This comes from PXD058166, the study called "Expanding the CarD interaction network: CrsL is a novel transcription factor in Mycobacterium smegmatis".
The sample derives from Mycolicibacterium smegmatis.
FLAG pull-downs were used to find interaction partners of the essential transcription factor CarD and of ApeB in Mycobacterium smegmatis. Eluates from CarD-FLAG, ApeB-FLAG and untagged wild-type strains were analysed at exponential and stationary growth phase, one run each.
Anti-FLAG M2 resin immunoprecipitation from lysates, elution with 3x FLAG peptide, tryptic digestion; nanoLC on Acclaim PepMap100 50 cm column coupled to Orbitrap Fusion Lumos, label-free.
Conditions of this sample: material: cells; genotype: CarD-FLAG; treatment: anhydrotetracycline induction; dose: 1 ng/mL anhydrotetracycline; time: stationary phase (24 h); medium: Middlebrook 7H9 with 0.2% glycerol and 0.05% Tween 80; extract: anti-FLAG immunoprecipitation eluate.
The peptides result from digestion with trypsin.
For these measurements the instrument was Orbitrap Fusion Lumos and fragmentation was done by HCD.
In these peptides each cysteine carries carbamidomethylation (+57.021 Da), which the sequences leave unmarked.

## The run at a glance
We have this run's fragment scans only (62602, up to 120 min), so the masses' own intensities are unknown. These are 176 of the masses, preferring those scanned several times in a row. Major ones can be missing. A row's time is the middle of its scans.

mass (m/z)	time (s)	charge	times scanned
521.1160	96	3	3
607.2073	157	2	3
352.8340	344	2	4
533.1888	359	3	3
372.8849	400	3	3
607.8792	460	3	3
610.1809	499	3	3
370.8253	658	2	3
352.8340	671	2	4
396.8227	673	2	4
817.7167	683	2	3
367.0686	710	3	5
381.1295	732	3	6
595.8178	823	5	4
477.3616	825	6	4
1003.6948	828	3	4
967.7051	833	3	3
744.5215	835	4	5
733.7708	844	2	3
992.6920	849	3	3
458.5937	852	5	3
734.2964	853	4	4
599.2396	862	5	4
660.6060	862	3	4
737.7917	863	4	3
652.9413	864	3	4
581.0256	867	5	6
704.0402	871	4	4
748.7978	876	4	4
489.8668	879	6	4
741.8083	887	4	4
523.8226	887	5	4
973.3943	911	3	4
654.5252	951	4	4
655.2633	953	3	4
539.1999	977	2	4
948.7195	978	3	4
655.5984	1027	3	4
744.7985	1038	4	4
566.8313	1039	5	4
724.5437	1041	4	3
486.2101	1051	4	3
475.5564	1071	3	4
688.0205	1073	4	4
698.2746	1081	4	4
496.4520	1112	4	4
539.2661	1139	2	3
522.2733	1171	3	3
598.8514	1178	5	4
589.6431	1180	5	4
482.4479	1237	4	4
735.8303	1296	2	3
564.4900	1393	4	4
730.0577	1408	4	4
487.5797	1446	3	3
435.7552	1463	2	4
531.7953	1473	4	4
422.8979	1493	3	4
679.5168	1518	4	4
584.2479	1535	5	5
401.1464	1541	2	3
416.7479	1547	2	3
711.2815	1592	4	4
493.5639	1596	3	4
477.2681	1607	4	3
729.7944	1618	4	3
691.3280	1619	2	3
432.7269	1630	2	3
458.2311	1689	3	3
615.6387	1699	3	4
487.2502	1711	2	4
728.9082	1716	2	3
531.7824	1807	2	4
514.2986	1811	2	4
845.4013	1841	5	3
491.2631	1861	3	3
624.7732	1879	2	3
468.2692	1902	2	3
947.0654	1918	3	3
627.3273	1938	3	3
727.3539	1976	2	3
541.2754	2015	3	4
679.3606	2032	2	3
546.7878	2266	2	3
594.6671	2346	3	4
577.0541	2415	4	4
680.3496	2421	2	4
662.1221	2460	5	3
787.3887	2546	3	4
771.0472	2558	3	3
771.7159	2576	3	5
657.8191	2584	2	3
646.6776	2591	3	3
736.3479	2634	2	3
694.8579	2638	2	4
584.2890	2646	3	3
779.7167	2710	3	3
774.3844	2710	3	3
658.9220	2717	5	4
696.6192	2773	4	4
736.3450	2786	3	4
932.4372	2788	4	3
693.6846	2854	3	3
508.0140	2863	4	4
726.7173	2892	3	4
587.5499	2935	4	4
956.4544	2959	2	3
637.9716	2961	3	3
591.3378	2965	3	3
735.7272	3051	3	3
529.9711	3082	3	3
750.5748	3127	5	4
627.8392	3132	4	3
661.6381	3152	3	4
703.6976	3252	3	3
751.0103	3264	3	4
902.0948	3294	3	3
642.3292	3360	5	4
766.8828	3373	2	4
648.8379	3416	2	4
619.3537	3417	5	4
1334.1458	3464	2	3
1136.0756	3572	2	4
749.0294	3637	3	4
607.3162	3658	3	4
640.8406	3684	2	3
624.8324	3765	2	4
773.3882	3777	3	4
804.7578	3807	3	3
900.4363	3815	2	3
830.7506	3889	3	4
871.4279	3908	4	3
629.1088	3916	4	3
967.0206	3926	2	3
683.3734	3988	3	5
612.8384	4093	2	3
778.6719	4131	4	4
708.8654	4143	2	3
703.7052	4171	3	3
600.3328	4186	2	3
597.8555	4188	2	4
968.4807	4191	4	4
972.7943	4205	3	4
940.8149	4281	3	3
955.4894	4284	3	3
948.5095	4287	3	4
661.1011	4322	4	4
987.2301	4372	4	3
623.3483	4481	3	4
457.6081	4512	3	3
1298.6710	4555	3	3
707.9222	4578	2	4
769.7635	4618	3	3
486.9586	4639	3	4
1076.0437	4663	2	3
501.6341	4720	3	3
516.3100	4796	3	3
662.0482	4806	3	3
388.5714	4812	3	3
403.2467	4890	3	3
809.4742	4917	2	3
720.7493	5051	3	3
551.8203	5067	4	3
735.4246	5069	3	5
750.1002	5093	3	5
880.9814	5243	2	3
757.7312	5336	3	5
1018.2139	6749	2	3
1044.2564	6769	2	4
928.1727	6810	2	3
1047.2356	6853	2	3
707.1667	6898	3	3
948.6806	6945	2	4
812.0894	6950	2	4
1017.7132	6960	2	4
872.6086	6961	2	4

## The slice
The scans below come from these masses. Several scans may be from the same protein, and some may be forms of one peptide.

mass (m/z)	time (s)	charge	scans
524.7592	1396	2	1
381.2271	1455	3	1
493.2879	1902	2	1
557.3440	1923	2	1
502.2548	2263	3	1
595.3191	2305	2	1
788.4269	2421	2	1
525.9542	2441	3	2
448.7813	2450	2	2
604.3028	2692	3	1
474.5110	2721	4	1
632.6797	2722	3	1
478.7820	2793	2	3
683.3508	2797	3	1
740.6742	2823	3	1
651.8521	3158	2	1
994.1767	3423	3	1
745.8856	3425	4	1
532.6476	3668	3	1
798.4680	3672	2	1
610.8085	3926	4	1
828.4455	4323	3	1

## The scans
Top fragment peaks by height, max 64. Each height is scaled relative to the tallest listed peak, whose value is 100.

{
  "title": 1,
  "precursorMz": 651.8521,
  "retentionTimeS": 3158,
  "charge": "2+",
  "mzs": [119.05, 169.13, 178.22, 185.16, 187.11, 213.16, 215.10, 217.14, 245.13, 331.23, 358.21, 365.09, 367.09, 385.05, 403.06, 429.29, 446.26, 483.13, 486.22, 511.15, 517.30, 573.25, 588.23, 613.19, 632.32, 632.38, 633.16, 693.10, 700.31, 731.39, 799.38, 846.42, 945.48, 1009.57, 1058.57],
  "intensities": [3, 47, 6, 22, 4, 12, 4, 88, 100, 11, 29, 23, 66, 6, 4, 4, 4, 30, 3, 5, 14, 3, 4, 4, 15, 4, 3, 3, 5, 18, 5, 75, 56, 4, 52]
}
Identified fragments: 245.13 b2, 217.14 a2, 846.42 y8, 945.48 y9, 1058.57 y10, 358.21 b3, 185.16 internal LV-CO, 731.39 y7, 632.32 y6, 517.30 y5, 213.16 internal LV, 331.23 y3, 187.11 internal VD-CO, 215.10 internal VD, 446.26 y4
First choice: LMLVDVDADALK, 99%
Source protein: Short-chain dehydrogenase/reductase SDR (MSMEI_4090, I7FPA9)

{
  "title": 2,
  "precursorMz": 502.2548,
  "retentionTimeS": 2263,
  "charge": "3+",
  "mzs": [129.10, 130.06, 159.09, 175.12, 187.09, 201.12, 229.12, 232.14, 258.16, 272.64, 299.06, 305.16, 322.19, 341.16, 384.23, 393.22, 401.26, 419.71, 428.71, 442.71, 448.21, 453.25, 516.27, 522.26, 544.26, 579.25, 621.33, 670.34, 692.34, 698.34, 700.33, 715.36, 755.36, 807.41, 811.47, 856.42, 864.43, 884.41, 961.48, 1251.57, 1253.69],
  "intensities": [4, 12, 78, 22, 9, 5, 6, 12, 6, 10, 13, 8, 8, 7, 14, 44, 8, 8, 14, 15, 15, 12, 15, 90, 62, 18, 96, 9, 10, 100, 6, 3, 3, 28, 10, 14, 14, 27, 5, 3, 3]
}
Identified fragments: 698.34 b6, 621.33 y5, 522.26 y4, 159.09 imm W, 544.26 b4, 393.22 y3, 807.41 y6, 884.41 b7, 175.12 y1, 516.27 a4, 442.71 b7++, 856.42 a7, 384.23 b3, 864.43 y7, 272.64 b4++, 670.34 a6, 305.16 y2-NH3, 322.19 y2, 341.16 b6-NH3++, 229.12 internal VE, 961.48 y8, 201.12 internal VE-CO
First choice: RINCPGWVEAFR, 99%
Source protein: Short-chain dehydrogenase/reductase SDR (MSMEI_4090, I7FPA9)

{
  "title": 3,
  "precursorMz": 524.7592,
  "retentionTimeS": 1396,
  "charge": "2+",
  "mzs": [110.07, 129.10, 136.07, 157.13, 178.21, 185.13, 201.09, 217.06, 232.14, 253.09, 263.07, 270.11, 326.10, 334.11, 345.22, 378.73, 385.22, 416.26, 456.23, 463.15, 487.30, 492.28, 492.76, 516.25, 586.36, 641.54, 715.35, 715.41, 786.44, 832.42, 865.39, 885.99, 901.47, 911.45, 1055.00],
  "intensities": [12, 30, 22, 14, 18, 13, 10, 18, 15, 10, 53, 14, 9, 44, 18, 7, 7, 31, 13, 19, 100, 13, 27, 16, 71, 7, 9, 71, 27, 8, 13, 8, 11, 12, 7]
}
Identified fragments: 487.30 y5, 586.36 y6, 715.41 y7, 263.07 b2, 334.11 b3, 416.26 y4, 492.76 precursor-CH4SO++, 786.44 y8, 463.15 b4, 345.22 y3, 516.25 precursor-NH3++, 232.14 y2, 157.13 internal AL-CO, 270.11 b3-CH4SO, 185.13 internal AL, 901.47 y9, 201.09 internal AE
First choice: M(ox)DAEVAALGR, 99%
Source protein: Short-chain dehydrogenase/reductase SDR (MSMEI_4090, I7FPA9)

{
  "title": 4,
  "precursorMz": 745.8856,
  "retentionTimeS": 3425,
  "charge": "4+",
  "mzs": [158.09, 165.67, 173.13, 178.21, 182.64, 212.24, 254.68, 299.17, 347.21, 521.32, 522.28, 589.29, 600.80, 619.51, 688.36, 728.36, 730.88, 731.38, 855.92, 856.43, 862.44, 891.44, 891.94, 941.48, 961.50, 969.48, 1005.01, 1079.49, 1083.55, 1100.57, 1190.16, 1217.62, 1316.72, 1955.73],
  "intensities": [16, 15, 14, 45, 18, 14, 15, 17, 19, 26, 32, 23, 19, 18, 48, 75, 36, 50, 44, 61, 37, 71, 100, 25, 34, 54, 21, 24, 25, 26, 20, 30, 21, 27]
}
Identified fragments: 891.94 y16++ M+1, 891.44 y16++, 856.43 y15++ M+1, 969.48 y18++, 731.38 y13++ M+1, 688.36 b7, 855.92 y15++, 862.44 y7, 730.88 y13++, 961.50 y8, 1217.62 y10, 1100.57 b12, 521.32 y4, 1083.55 b12-NH3, 589.29 b6, 1005.01 y19++, 600.80 y10-NH3++, 347.21 internal AFK, 299.17 internal AGVA, 158.09 y1-NH3
First choice: FGGIDVVVANAGVASYGSVQQVDPEAFKR, 90%
Source protein: Short-chain dehydrogenase/reductase SDR (MSMEI_4090, I7FPA9)

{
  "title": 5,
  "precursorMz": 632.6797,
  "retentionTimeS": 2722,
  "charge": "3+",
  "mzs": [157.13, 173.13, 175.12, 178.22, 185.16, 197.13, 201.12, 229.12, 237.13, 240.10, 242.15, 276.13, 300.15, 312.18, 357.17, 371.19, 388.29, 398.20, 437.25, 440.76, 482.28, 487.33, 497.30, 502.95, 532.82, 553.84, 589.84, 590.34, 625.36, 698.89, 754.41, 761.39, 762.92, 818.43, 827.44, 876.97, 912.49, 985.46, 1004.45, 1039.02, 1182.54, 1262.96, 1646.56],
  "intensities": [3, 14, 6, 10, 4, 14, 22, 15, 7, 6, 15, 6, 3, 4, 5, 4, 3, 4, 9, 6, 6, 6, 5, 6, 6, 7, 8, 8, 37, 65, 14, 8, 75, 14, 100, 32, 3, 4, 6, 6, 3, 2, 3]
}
Identified fragments: 827.44 y14++, 762.92 y13++, 698.89 y12++, 625.36 y11++, 876.97 y15++, 201.12 internal VE-CO, 229.12 internal VE, 242.15 b3, 754.41 y13-NH3++, 818.43 y14-H2O++, 590.34 y10++ M+1, 589.84 y10++, 440.76 y7++, 276.13 internal QF, 482.28 y4, 175.12 y1, 532.82 y9++, 357.17 internal VEQ, 497.30 y8++, 371.19 b4, 312.18 y2, 912.49 y16++, 300.15 internal AVE
First choice: AAVEQFANALRLEVAHR isolated at M+1, 99%
Source protein: Short-chain dehydrogenase/reductase SDR (MSMEI_4090, I7FPA9)

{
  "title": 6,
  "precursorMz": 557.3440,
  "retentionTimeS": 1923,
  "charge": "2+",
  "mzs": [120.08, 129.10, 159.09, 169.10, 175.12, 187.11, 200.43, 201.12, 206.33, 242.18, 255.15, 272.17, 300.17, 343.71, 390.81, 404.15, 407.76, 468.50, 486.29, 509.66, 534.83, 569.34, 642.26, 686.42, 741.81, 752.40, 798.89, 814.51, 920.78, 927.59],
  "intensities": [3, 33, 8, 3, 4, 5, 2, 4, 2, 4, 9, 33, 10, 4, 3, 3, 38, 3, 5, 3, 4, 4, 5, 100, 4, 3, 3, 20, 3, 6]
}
Identified fragments: 686.42 y6, 407.76 y7++, 272.17 a2, 814.51 y7, 300.17 b2, 159.09 imm W, 927.59 y8, 343.71 y6++, 175.12 y1, 201.12 internal LS, 242.18 internal LK
First choice: WLKPILSTR, 90%
Source protein: Short-chain dehydrogenase/reductase SDR (MSMEI_4090, I7FPA9)

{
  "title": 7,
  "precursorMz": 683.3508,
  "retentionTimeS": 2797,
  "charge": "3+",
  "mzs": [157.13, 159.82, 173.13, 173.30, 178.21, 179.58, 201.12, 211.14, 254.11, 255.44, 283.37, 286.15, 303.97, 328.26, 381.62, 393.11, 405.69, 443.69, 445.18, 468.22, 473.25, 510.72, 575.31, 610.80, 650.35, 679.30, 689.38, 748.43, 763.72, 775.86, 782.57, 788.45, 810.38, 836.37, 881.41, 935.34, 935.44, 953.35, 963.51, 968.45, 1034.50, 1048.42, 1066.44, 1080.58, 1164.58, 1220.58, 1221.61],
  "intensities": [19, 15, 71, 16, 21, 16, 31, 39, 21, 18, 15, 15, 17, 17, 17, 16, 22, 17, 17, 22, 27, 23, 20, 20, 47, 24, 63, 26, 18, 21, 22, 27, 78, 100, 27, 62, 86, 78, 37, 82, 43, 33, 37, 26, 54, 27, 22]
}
Identified fragments: 968.45 y9, 810.38 y7, 650.35 y6, 211.14 b2, 963.51 b10-H2O, 881.41 y8, 1080.58 b11, 405.69 y7++
First choice: LPPPLSSTTSVSACGEAFVK, 90%
Source protein: Short-chain dehydrogenase/reductase SDR (MSMEI_4090, I7FPA9)

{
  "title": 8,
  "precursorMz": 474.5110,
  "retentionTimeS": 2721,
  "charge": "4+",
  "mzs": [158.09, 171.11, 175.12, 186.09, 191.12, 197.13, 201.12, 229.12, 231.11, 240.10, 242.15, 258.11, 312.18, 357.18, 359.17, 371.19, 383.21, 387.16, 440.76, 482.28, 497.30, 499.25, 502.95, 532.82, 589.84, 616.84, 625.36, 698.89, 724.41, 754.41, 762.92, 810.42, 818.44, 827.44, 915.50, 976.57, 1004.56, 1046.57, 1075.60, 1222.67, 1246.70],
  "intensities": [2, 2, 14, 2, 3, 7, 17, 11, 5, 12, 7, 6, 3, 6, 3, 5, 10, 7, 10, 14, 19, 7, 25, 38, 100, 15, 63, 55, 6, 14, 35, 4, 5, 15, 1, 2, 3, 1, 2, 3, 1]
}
Identified fragments: 589.84 y10++, 625.36 y11++, 698.89 y12++, 532.82 y9++, 762.92 y13++, 497.30 y8++, 201.12 internal VE-CO, 827.44 y14++, 616.84 y11-NH3++, 175.12 y1, 754.41 y13-NH3++, 482.28 y4, 240.10 internal EQ-H2O, 229.12 internal VE, 383.21 y3, 440.76 y7++, 499.25 b5, 242.15 b3, 724.41 y6, 258.11 internal EQ, 357.18 internal VEQ, 818.44 y14-H2O++, 371.19 b4, 312.18 y2, 158.09 y1-NH3, 171.11 internal AV, 186.09 internal AN, 976.57 y8-NH3
First choice: AAVEQFANALRLEVAHR, 99%
Source protein: Short-chain dehydrogenase/reductase SDR (MSMEI_4090, I7FPA9)

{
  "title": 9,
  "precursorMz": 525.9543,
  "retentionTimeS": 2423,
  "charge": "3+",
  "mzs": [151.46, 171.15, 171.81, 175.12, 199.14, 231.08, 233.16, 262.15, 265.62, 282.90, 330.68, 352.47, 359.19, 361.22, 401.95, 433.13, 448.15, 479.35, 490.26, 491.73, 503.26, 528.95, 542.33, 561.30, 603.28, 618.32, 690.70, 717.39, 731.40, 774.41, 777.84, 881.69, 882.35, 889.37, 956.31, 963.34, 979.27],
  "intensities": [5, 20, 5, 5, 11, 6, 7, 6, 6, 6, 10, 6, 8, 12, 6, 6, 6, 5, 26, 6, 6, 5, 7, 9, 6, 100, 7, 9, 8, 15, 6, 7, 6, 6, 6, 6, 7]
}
Identified fragments: 618.32 y6, 490.26 y4, 171.15 a2, 774.41 y8, 361.22 y3, 199.14 b2, 561.30 y5, 717.39 y7, 731.40 b8, 359.19 y7++, 542.33 b5-H2O, 262.15 y2, 175.12 y1
First choice: VVFITGGGAGVGAEVSR, 99%
Source protein: Short-chain dehydrogenase/reductase SDR (MSMEI_4090, I7FPA9)

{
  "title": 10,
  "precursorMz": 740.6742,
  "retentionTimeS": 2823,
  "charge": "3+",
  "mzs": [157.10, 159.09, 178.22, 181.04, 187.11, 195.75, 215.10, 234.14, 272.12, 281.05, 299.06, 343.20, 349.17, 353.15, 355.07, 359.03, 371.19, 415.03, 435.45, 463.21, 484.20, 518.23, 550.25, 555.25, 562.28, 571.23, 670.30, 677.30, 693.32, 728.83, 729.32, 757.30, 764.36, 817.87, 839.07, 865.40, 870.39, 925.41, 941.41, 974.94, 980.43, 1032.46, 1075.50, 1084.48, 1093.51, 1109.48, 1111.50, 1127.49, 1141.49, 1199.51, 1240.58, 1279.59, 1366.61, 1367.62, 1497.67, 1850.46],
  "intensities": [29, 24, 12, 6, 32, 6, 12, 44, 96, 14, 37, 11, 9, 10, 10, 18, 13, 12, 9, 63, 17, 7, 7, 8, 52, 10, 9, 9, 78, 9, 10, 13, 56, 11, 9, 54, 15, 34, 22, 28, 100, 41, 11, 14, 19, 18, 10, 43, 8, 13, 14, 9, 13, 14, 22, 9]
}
Identified fragments: 980.43 y9, 272.12 b3, 693.32 y6, 463.21 y4, 764.36 y7, 865.40 y8, 562.28 y5, 234.14 y2, 1127.49 b11, 1032.46 y19++, 925.41 y17++, 187.11 internal VD-CO, 157.10 b2, 974.94 y18++, 159.09 imm W, 941.41 b10, 1497.67 y13, 1093.51 y10, 1109.48 b11-H2O, 870.39 b17-H2O++, 1240.58 b12, 371.19 b4, 215.10 internal VD, 343.20 a4, 817.87 y14++, 1075.50 y10-H2O, 353.15 internal GSAH, 349.17 y3, 728.83 b14++, 1279.59 y11, 555.25 b11-H2O++
First choice: GVDVGSAHMSWIDTAMVNDSK, 99%
Source protein: Short-chain dehydrogenase/reductase SDR (MSMEI_4090, I7FPA9)

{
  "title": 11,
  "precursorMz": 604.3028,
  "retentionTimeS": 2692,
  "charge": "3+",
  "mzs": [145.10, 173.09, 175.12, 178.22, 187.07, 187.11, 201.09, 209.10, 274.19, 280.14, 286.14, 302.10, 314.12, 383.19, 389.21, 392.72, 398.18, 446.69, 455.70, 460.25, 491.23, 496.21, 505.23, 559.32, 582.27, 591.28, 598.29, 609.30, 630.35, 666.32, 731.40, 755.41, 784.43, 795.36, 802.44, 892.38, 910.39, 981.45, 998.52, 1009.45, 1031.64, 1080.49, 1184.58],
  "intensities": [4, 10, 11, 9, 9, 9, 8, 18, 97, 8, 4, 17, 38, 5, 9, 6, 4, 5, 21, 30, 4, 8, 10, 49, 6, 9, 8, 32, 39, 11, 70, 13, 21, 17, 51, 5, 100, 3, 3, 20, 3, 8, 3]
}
Identified fragments: 910.39 b9, 274.19 y2, 731.40 y7, 802.44 y8, 559.32 y5, 630.35 y6, 609.30 b6, 460.25 y4, 455.70 b9++, 784.43 y8-H2O, 1009.45 b10, 209.10 b2, 302.10 internal GED, 795.36 b8, 175.12 y1, 666.32 b7, 505.23 b10++, 173.09 internal AT, 389.21 y3, 187.07 internal AD, 496.21 b5, 280.14 b3, 1080.49 b11, 598.29 precursor-H2O+++, 582.27 b12-H2O++, 392.72 y8-H2O++, 892.38 b9-H2O, 446.69 b9-H2O++, 398.18 b8++, 145.10 internal AT-CO, 286.14 internal DVA, 998.52 y10-H2O, 1184.58 y12-H2O
First choice: AHADTLGEDVATAVADVR, 99%
Source protein: Short-chain dehydrogenase/reductase SDR (MSMEI_4090, I7FPA9)

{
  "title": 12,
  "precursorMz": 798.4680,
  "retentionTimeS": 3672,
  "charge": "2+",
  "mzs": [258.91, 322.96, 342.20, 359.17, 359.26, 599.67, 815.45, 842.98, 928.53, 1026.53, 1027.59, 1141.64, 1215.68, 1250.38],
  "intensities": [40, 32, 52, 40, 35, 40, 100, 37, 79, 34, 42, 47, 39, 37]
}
Identified fragments: 815.45 y7, 928.53 y8, 342.20 b3, 1141.64 y10
First choice: LLDINVLGVFHTVR, 90%
Source protein: Short-chain dehydrogenase/reductase SDR (MSMEI_4090, I7FPA9)

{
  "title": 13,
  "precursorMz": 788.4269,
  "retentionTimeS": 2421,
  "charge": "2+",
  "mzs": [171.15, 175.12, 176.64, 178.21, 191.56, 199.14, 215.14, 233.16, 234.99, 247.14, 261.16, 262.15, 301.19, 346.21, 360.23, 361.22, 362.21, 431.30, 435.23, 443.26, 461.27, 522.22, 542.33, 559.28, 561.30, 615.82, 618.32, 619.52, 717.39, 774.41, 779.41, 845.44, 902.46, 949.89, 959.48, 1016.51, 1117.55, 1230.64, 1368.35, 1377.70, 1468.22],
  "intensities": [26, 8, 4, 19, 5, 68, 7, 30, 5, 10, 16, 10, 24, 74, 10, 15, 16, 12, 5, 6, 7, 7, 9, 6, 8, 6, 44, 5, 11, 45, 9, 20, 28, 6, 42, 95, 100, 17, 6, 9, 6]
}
Same neutral mass as scan 9, at another charge and at about the same time. The peaks in common include that scan's b2, y1, y2, y3, y5, y6, y7 and y8.
Identified fragments: 1117.55 y13, 1016.51 y12, 346.21 b3, 199.14 b2, 774.41 y8, 618.32 y6, 959.48 y11, 233.16 internal FI-CO, 902.46 y10, 171.15 a2, 845.44 y9, 1230.64 y14, 362.21 internal FIT, 261.16 internal FI, 361.22 y3, 717.39 y7, 262.15 y2, 360.23 internal VFI, 247.14 internal VF, 542.33 b5-H2O, 1377.70 y15, 779.41 precursor-H2O++, 175.12 y1, 561.30 y5, 215.14 internal IT, 461.27 internal VFIT, 559.28 y13++, 615.82 y14++
First choice: VVFITGGGAGVGAEVSR, 99%
Source protein: Short-chain dehydrogenase/reductase SDR (MSMEI_4090, I7FPA9)

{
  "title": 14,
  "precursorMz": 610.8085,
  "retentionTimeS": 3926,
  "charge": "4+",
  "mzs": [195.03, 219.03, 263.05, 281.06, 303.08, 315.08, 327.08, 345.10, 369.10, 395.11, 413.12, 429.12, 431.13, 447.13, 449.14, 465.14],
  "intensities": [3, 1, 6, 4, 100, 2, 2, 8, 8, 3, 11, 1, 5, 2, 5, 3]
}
Identified fragments: nothing assigned
First choice: AHADTLGEDVATAVADVRDLAAMK, 60% or anything else, 40%
Source protein: Short-chain dehydrogenase/reductase SDR (MSMEI_4090, I7FPA9), if the peptide is right

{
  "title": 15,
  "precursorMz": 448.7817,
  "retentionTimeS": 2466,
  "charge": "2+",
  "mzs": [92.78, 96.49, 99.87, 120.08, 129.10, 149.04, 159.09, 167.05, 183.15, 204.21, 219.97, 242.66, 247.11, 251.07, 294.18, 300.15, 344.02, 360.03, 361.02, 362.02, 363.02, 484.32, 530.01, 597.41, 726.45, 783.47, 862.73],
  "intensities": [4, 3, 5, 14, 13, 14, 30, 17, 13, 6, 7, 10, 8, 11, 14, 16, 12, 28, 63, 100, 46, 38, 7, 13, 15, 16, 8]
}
Identified fragments: 484.32 y4, 783.47 y7, 300.15 b3, 726.45 y6, 597.41 y5, 242.66 y4++
First choice: LGELPVLR, 98%
Source protein: Short-chain dehydrogenase/reductase SDR (MSMEI_4090, I7FPA9)

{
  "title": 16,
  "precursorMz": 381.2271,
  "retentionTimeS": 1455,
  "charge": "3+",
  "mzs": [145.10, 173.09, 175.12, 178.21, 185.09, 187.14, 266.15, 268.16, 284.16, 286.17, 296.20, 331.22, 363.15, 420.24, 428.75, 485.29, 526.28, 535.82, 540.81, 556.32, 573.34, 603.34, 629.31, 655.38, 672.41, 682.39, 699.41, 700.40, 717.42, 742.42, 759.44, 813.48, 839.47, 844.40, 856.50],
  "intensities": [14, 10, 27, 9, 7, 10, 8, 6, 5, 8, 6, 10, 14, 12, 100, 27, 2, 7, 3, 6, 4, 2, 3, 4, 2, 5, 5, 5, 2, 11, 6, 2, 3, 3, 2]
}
Identified fragments: 428.75 y7++, 485.29 y8++, 175.12 y1, 145.10 a2, 420.24 y7-NH3++, 742.42 y6-NH3, 173.09 b2, 331.22 y2, 286.17 y7+++, 266.15 internal PSV-H2O, 185.09 internal PS, 535.82 y9++, 556.32 y4-NH3, 268.16 b3-H2O, 759.44 y6, 284.16 internal PSV, 682.39 internal PSVIER, 573.34 y4, 655.38 y5-NH3, 839.47 y7-NH3, 526.28 internal PSVIE, 672.41 y5, 856.50 y7
First choice: ATLPSVIERR, 99%
Source protein: Short-chain dehydrogenase/reductase SDR (MSMEI_4090, I7FPA9)

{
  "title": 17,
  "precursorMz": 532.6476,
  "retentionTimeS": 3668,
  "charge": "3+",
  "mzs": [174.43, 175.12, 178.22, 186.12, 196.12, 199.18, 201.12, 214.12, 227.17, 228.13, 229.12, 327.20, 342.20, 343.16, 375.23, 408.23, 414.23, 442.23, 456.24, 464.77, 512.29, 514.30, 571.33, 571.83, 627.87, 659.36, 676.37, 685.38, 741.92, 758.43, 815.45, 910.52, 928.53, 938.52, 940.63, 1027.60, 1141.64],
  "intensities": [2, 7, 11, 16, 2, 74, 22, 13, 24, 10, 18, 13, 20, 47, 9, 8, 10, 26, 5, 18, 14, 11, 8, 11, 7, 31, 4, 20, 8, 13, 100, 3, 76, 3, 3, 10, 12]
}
Same neutral mass as scan 12, at another charge and at about the same time. Recurring here: that scan's b3, y7, y8 and y10.
Identified fragments: 815.45 y7, 928.53 y8, 199.18 a2, 343.16 internal DIN, 659.36 y5, 442.23 internal DINV, 227.17 b2, 201.12 internal TV, 685.38 y12++, 342.20 b3, 464.77 y8++, 229.12 internal LD, 186.12 internal NV-CO, 512.29 y4, 758.43 y6, 214.12 internal NV, 327.20 internal INV, 1141.64 y10, 571.83 y10++ M+1, 514.30 y9++, 228.13 internal IN, 1027.60 y9, 375.23 y3, 571.33 y10++, 408.23 y7++, 741.92 y13++, 627.87 y11++, 175.12 y1, 456.24 internal LDIN, 676.37 y12-H2O++, 910.52 y8-H2O
First choice: LLDINVLGVFHTVR, 99%
Source protein: Short-chain dehydrogenase/reductase SDR (MSMEI_4090, I7FPA9)

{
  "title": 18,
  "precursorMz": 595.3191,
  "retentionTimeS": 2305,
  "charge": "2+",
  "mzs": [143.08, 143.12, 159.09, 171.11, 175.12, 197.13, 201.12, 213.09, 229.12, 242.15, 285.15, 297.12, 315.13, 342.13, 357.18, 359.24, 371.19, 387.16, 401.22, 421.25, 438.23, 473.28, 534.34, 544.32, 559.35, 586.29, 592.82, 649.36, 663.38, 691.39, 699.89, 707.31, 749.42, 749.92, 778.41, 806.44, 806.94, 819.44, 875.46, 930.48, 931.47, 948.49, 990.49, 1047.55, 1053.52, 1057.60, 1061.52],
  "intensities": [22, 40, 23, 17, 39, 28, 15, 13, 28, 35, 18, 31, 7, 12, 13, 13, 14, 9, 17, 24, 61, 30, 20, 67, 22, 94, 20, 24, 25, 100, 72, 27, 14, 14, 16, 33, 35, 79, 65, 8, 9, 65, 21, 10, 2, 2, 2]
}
Against scan 8, this peptide measures about 705.39 Da lighter. Shared peaks include that scan's b3, b4 and y1.
Identified fragments: 691.39 y6, 819.44 y7, 544.32 y5, 948.49 y8, 175.12 y1, 242.15 b3, 473.28 y4, 143.08 b2, 371.19 b4, 359.24 y3, 357.18 internal VEQ, 1047.55 y9, 931.47 y8-NH3, 930.48 y8-H2O
First choice: AAVEQFANALR, 99%
Source protein: Short-chain dehydrogenase/reductase SDR (MSMEI_4090, I7FPA9)
Likely co-fragmented peptide: QADPDELFVR [z=2] - 315.13 b3, 421.25 y3, 534.34 y4, 663.38 y5, 778.41 y6, 875.46 y7, 990.49 y8, 1061.52 y9

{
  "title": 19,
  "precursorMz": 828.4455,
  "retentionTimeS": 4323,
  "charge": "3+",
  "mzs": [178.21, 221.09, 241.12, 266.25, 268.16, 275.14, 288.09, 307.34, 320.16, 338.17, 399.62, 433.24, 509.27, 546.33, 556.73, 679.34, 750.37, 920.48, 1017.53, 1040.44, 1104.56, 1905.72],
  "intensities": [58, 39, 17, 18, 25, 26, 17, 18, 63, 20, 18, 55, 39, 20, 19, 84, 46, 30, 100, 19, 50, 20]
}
Identified fragments: 1017.53 y10, 679.34 y6, 320.16 b3, 433.24 b4, 1104.56 y11, 750.37 y7, 221.09 b2, 509.27 y10++, 920.48 y9, 268.16 internal PGL, 546.33 b5
First choice: GYVLIVSSLAAYAASPGLAPYNASK, 90%
Source protein: Short-chain dehydrogenase/reductase SDR (MSMEI_4090, I7FPA9)

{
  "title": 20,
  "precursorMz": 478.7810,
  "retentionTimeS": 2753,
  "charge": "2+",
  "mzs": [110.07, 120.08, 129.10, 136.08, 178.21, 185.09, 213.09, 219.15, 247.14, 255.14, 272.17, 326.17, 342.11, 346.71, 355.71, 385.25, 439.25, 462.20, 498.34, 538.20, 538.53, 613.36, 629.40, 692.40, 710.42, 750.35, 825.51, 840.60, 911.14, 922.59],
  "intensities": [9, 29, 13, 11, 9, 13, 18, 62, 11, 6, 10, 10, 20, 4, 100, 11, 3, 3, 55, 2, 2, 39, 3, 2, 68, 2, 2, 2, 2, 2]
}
Identified fragments: 355.71 y6++, 710.42 y6, 219.15 a2, 498.34 y4, 613.36 y5, 120.08 imm F, 213.09 internal PD, 185.09 internal PD-CO, 247.14 b2, 385.25 y3, 272.17 y2, 326.17 internal PDL, 255.14 y2-NH3, 346.71 y6-H2O++, 439.25 internal PDLL, 692.40 y6-H2O
First choice: FVPDLLPR, 99%
Source protein: Short-chain dehydrogenase/reductase SDR (MSMEI_4090, I7FPA9)

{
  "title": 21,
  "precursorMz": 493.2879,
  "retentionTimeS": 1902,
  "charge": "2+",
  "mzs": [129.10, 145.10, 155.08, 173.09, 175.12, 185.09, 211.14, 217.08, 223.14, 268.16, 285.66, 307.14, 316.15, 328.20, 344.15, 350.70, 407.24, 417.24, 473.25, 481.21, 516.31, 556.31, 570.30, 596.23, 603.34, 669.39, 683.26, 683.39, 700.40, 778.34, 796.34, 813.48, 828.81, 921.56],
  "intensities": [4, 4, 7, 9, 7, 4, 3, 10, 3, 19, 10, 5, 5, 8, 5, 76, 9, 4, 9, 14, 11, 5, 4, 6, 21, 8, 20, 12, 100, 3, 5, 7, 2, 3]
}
Relative to scan 16, this peptide measures about 156.10 Da lighter. Recurring here: scan 16's b2 and y1. Shifted by that mass, divided by the ion's charge: that scan's y4 to 417.24 (y3 here), y5 to 516.31 (y4 here), y6 to 603.34 (y5 here), y7 to 700.40 (y6 here), y7++ to 350.70 (y6++ here).
Identified fragments: 700.40 y6, 350.70 y6++, 603.34 y5, 268.16 b3-H2O, 516.31 y4, 173.09 b2, 407.24 y7++, 155.08 b2-H2O, 813.48 y7, 175.12 y1, 145.10 a2, 417.24 y3, 185.09 internal PS, 211.14 internal LP
First choice: ATLPSVIER, 99%
Source protein: Short-chain dehydrogenase/reductase SDR (MSMEI_4090, I7FPA9)
Likely co-fragmented peptide: CLKAPILSDSSCK [z=3] - 307.14 y2, 473.25 b4, 481.21 y4, 570.30 b5, 596.23 y5, 683.26 y6, 683.39 b6, 796.34 y7

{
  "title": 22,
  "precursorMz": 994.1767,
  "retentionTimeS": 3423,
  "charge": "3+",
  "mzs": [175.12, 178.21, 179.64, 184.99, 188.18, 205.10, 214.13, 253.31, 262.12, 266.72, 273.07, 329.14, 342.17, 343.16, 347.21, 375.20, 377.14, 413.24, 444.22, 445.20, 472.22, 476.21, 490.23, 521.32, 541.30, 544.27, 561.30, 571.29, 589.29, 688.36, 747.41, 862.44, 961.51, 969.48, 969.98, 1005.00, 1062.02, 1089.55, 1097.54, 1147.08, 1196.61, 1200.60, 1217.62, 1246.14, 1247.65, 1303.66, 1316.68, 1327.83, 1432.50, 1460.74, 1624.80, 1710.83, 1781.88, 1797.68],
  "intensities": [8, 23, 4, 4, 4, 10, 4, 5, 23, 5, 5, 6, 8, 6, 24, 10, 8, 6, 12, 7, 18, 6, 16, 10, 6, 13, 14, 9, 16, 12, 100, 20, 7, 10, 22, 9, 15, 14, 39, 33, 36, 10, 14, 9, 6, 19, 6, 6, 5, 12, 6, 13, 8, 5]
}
The same neutral mass as scan 4, in a different charge state and at about the same time. Shared peaks include scan 4's b6, b7, y4, y7, y8, y10, y18++ and y19++.
Identified fragments: 747.41 y6, 1097.54 y21++, 1196.61 y23++, 1147.08 y22++, 347.21 a4, 262.12 b3, 969.98 y18++ M+1, 862.44 y7, 1303.66 y25++, 472.22 b5-H2O, 589.29 b6, 490.23 b5, 1062.02 y20++, 1217.62 y10, 561.30 a6, 1710.83 y15, 688.36 b7, 1460.74 y13, 521.32 y4, 969.48 y18++, 375.20 b4, 1200.60 y10-NH3, 205.10 b2, 1246.14 y24++, 1005.00 y19++, 571.29 b6-H2O, 1781.88 y16, 342.17 internal NAGV, 175.12 y1, 445.20 internal PEAF, 961.51 y8, 413.24 internal DVVV, 343.16 internal QVD, 1316.68 y11
First choice: FGGIDVVVANAGVASYGSVQQVDPEAFKR, 99%
Source protein: Short-chain dehydrogenase/reductase SDR (MSMEI_4090, I7FPA9)

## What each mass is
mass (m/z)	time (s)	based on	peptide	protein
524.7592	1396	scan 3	M(ox)DAEVAALGR	Short-chain dehydrogenase/reductase SDR (I7FPA9)
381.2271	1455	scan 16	ATLPSVIERR	Short-chain dehydrogenase/reductase SDR (I7FPA9)
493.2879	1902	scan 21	ATLPSVIER	Short-chain dehydrogenase/reductase SDR (I7FPA9)
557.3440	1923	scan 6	WLKPILSTR	Short-chain dehydrogenase/reductase SDR (I7FPA9)
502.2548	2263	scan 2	RINCPGWVEAFR	Short-chain dehydrogenase/reductase SDR (I7FPA9)
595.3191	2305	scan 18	AAVEQFANALR	Short-chain dehydrogenase/reductase SDR (I7FPA9)
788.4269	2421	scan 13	VVFITGGGAGVGAEVSR	Short-chain dehydrogenase/reductase SDR (I7FPA9)
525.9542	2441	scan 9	VVFITGGGAGVGAEVSR	Short-chain dehydrogenase/reductase SDR (I7FPA9)
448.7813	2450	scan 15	LGELPVLR	Short-chain dehydrogenase/reductase SDR (I7FPA9)
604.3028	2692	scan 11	AHADTLGEDVATAVADVR	Short-chain dehydrogenase/reductase SDR (I7FPA9)
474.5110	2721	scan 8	AAVEQFANALRLEVAHR	Short-chain dehydrogenase/reductase SDR (I7FPA9)
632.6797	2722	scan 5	AAVEQFANALRLEVAHR isolated at M+1	Short-chain dehydrogenase/reductase SDR (I7FPA9)
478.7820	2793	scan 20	FVPDLLPR	Short-chain dehydrogenase/reductase SDR (I7FPA9)
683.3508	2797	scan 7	LPPPLSSTTSVSACGEAFVK	Short-chain dehydrogenase/reductase SDR (I7FPA9)
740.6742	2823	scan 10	GVDVGSAHMSWIDTAMVNDSK	Short-chain dehydrogenase/reductase SDR (I7FPA9)
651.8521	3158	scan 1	LMLVDVDADALK	Short-chain dehydrogenase/reductase SDR (I7FPA9)
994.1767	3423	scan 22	FGGIDVVVANAGVASYGSVQQVDPEAFKR	Short-chain dehydrogenase/reductase SDR (I7FPA9)
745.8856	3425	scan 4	FGGIDVVVANAGVASYGSVQQVDPEAFKR	Short-chain dehydrogenase/reductase SDR (I7FPA9)
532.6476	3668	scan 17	LLDINVLGVFHTVR	Short-chain dehydrogenase/reductase SDR (I7FPA9)
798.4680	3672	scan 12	LLDINVLGVFHTVR	Short-chain dehydrogenase/reductase SDR (I7FPA9)
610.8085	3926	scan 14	AHADTLGEDVATAVADVRDLAAMK (uncertain)	Short-chain dehydrogenase/reductase SDR (I7FPA9), if the peptide is right
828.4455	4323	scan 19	GYVLIVSSLAAYAASPGLAPYNASK	Short-chain dehydrogenase/reductase SDR (I7FPA9)

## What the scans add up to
- Scans 1, 2, 3, 4, 5, 6, 7, 8, 9, 10, 11, 12, 13, 15, 16, 17, 18, 19, 20, 21 and 22: 17 peptides of Short-chain dehydrogenase/reductase SDR (MSMEI_4090, I7FPA9). These scans cover residues 12-28, 37-66, 82-197, 210-229 and 237-283 of its 295 residues. Scan 14 may belong here too.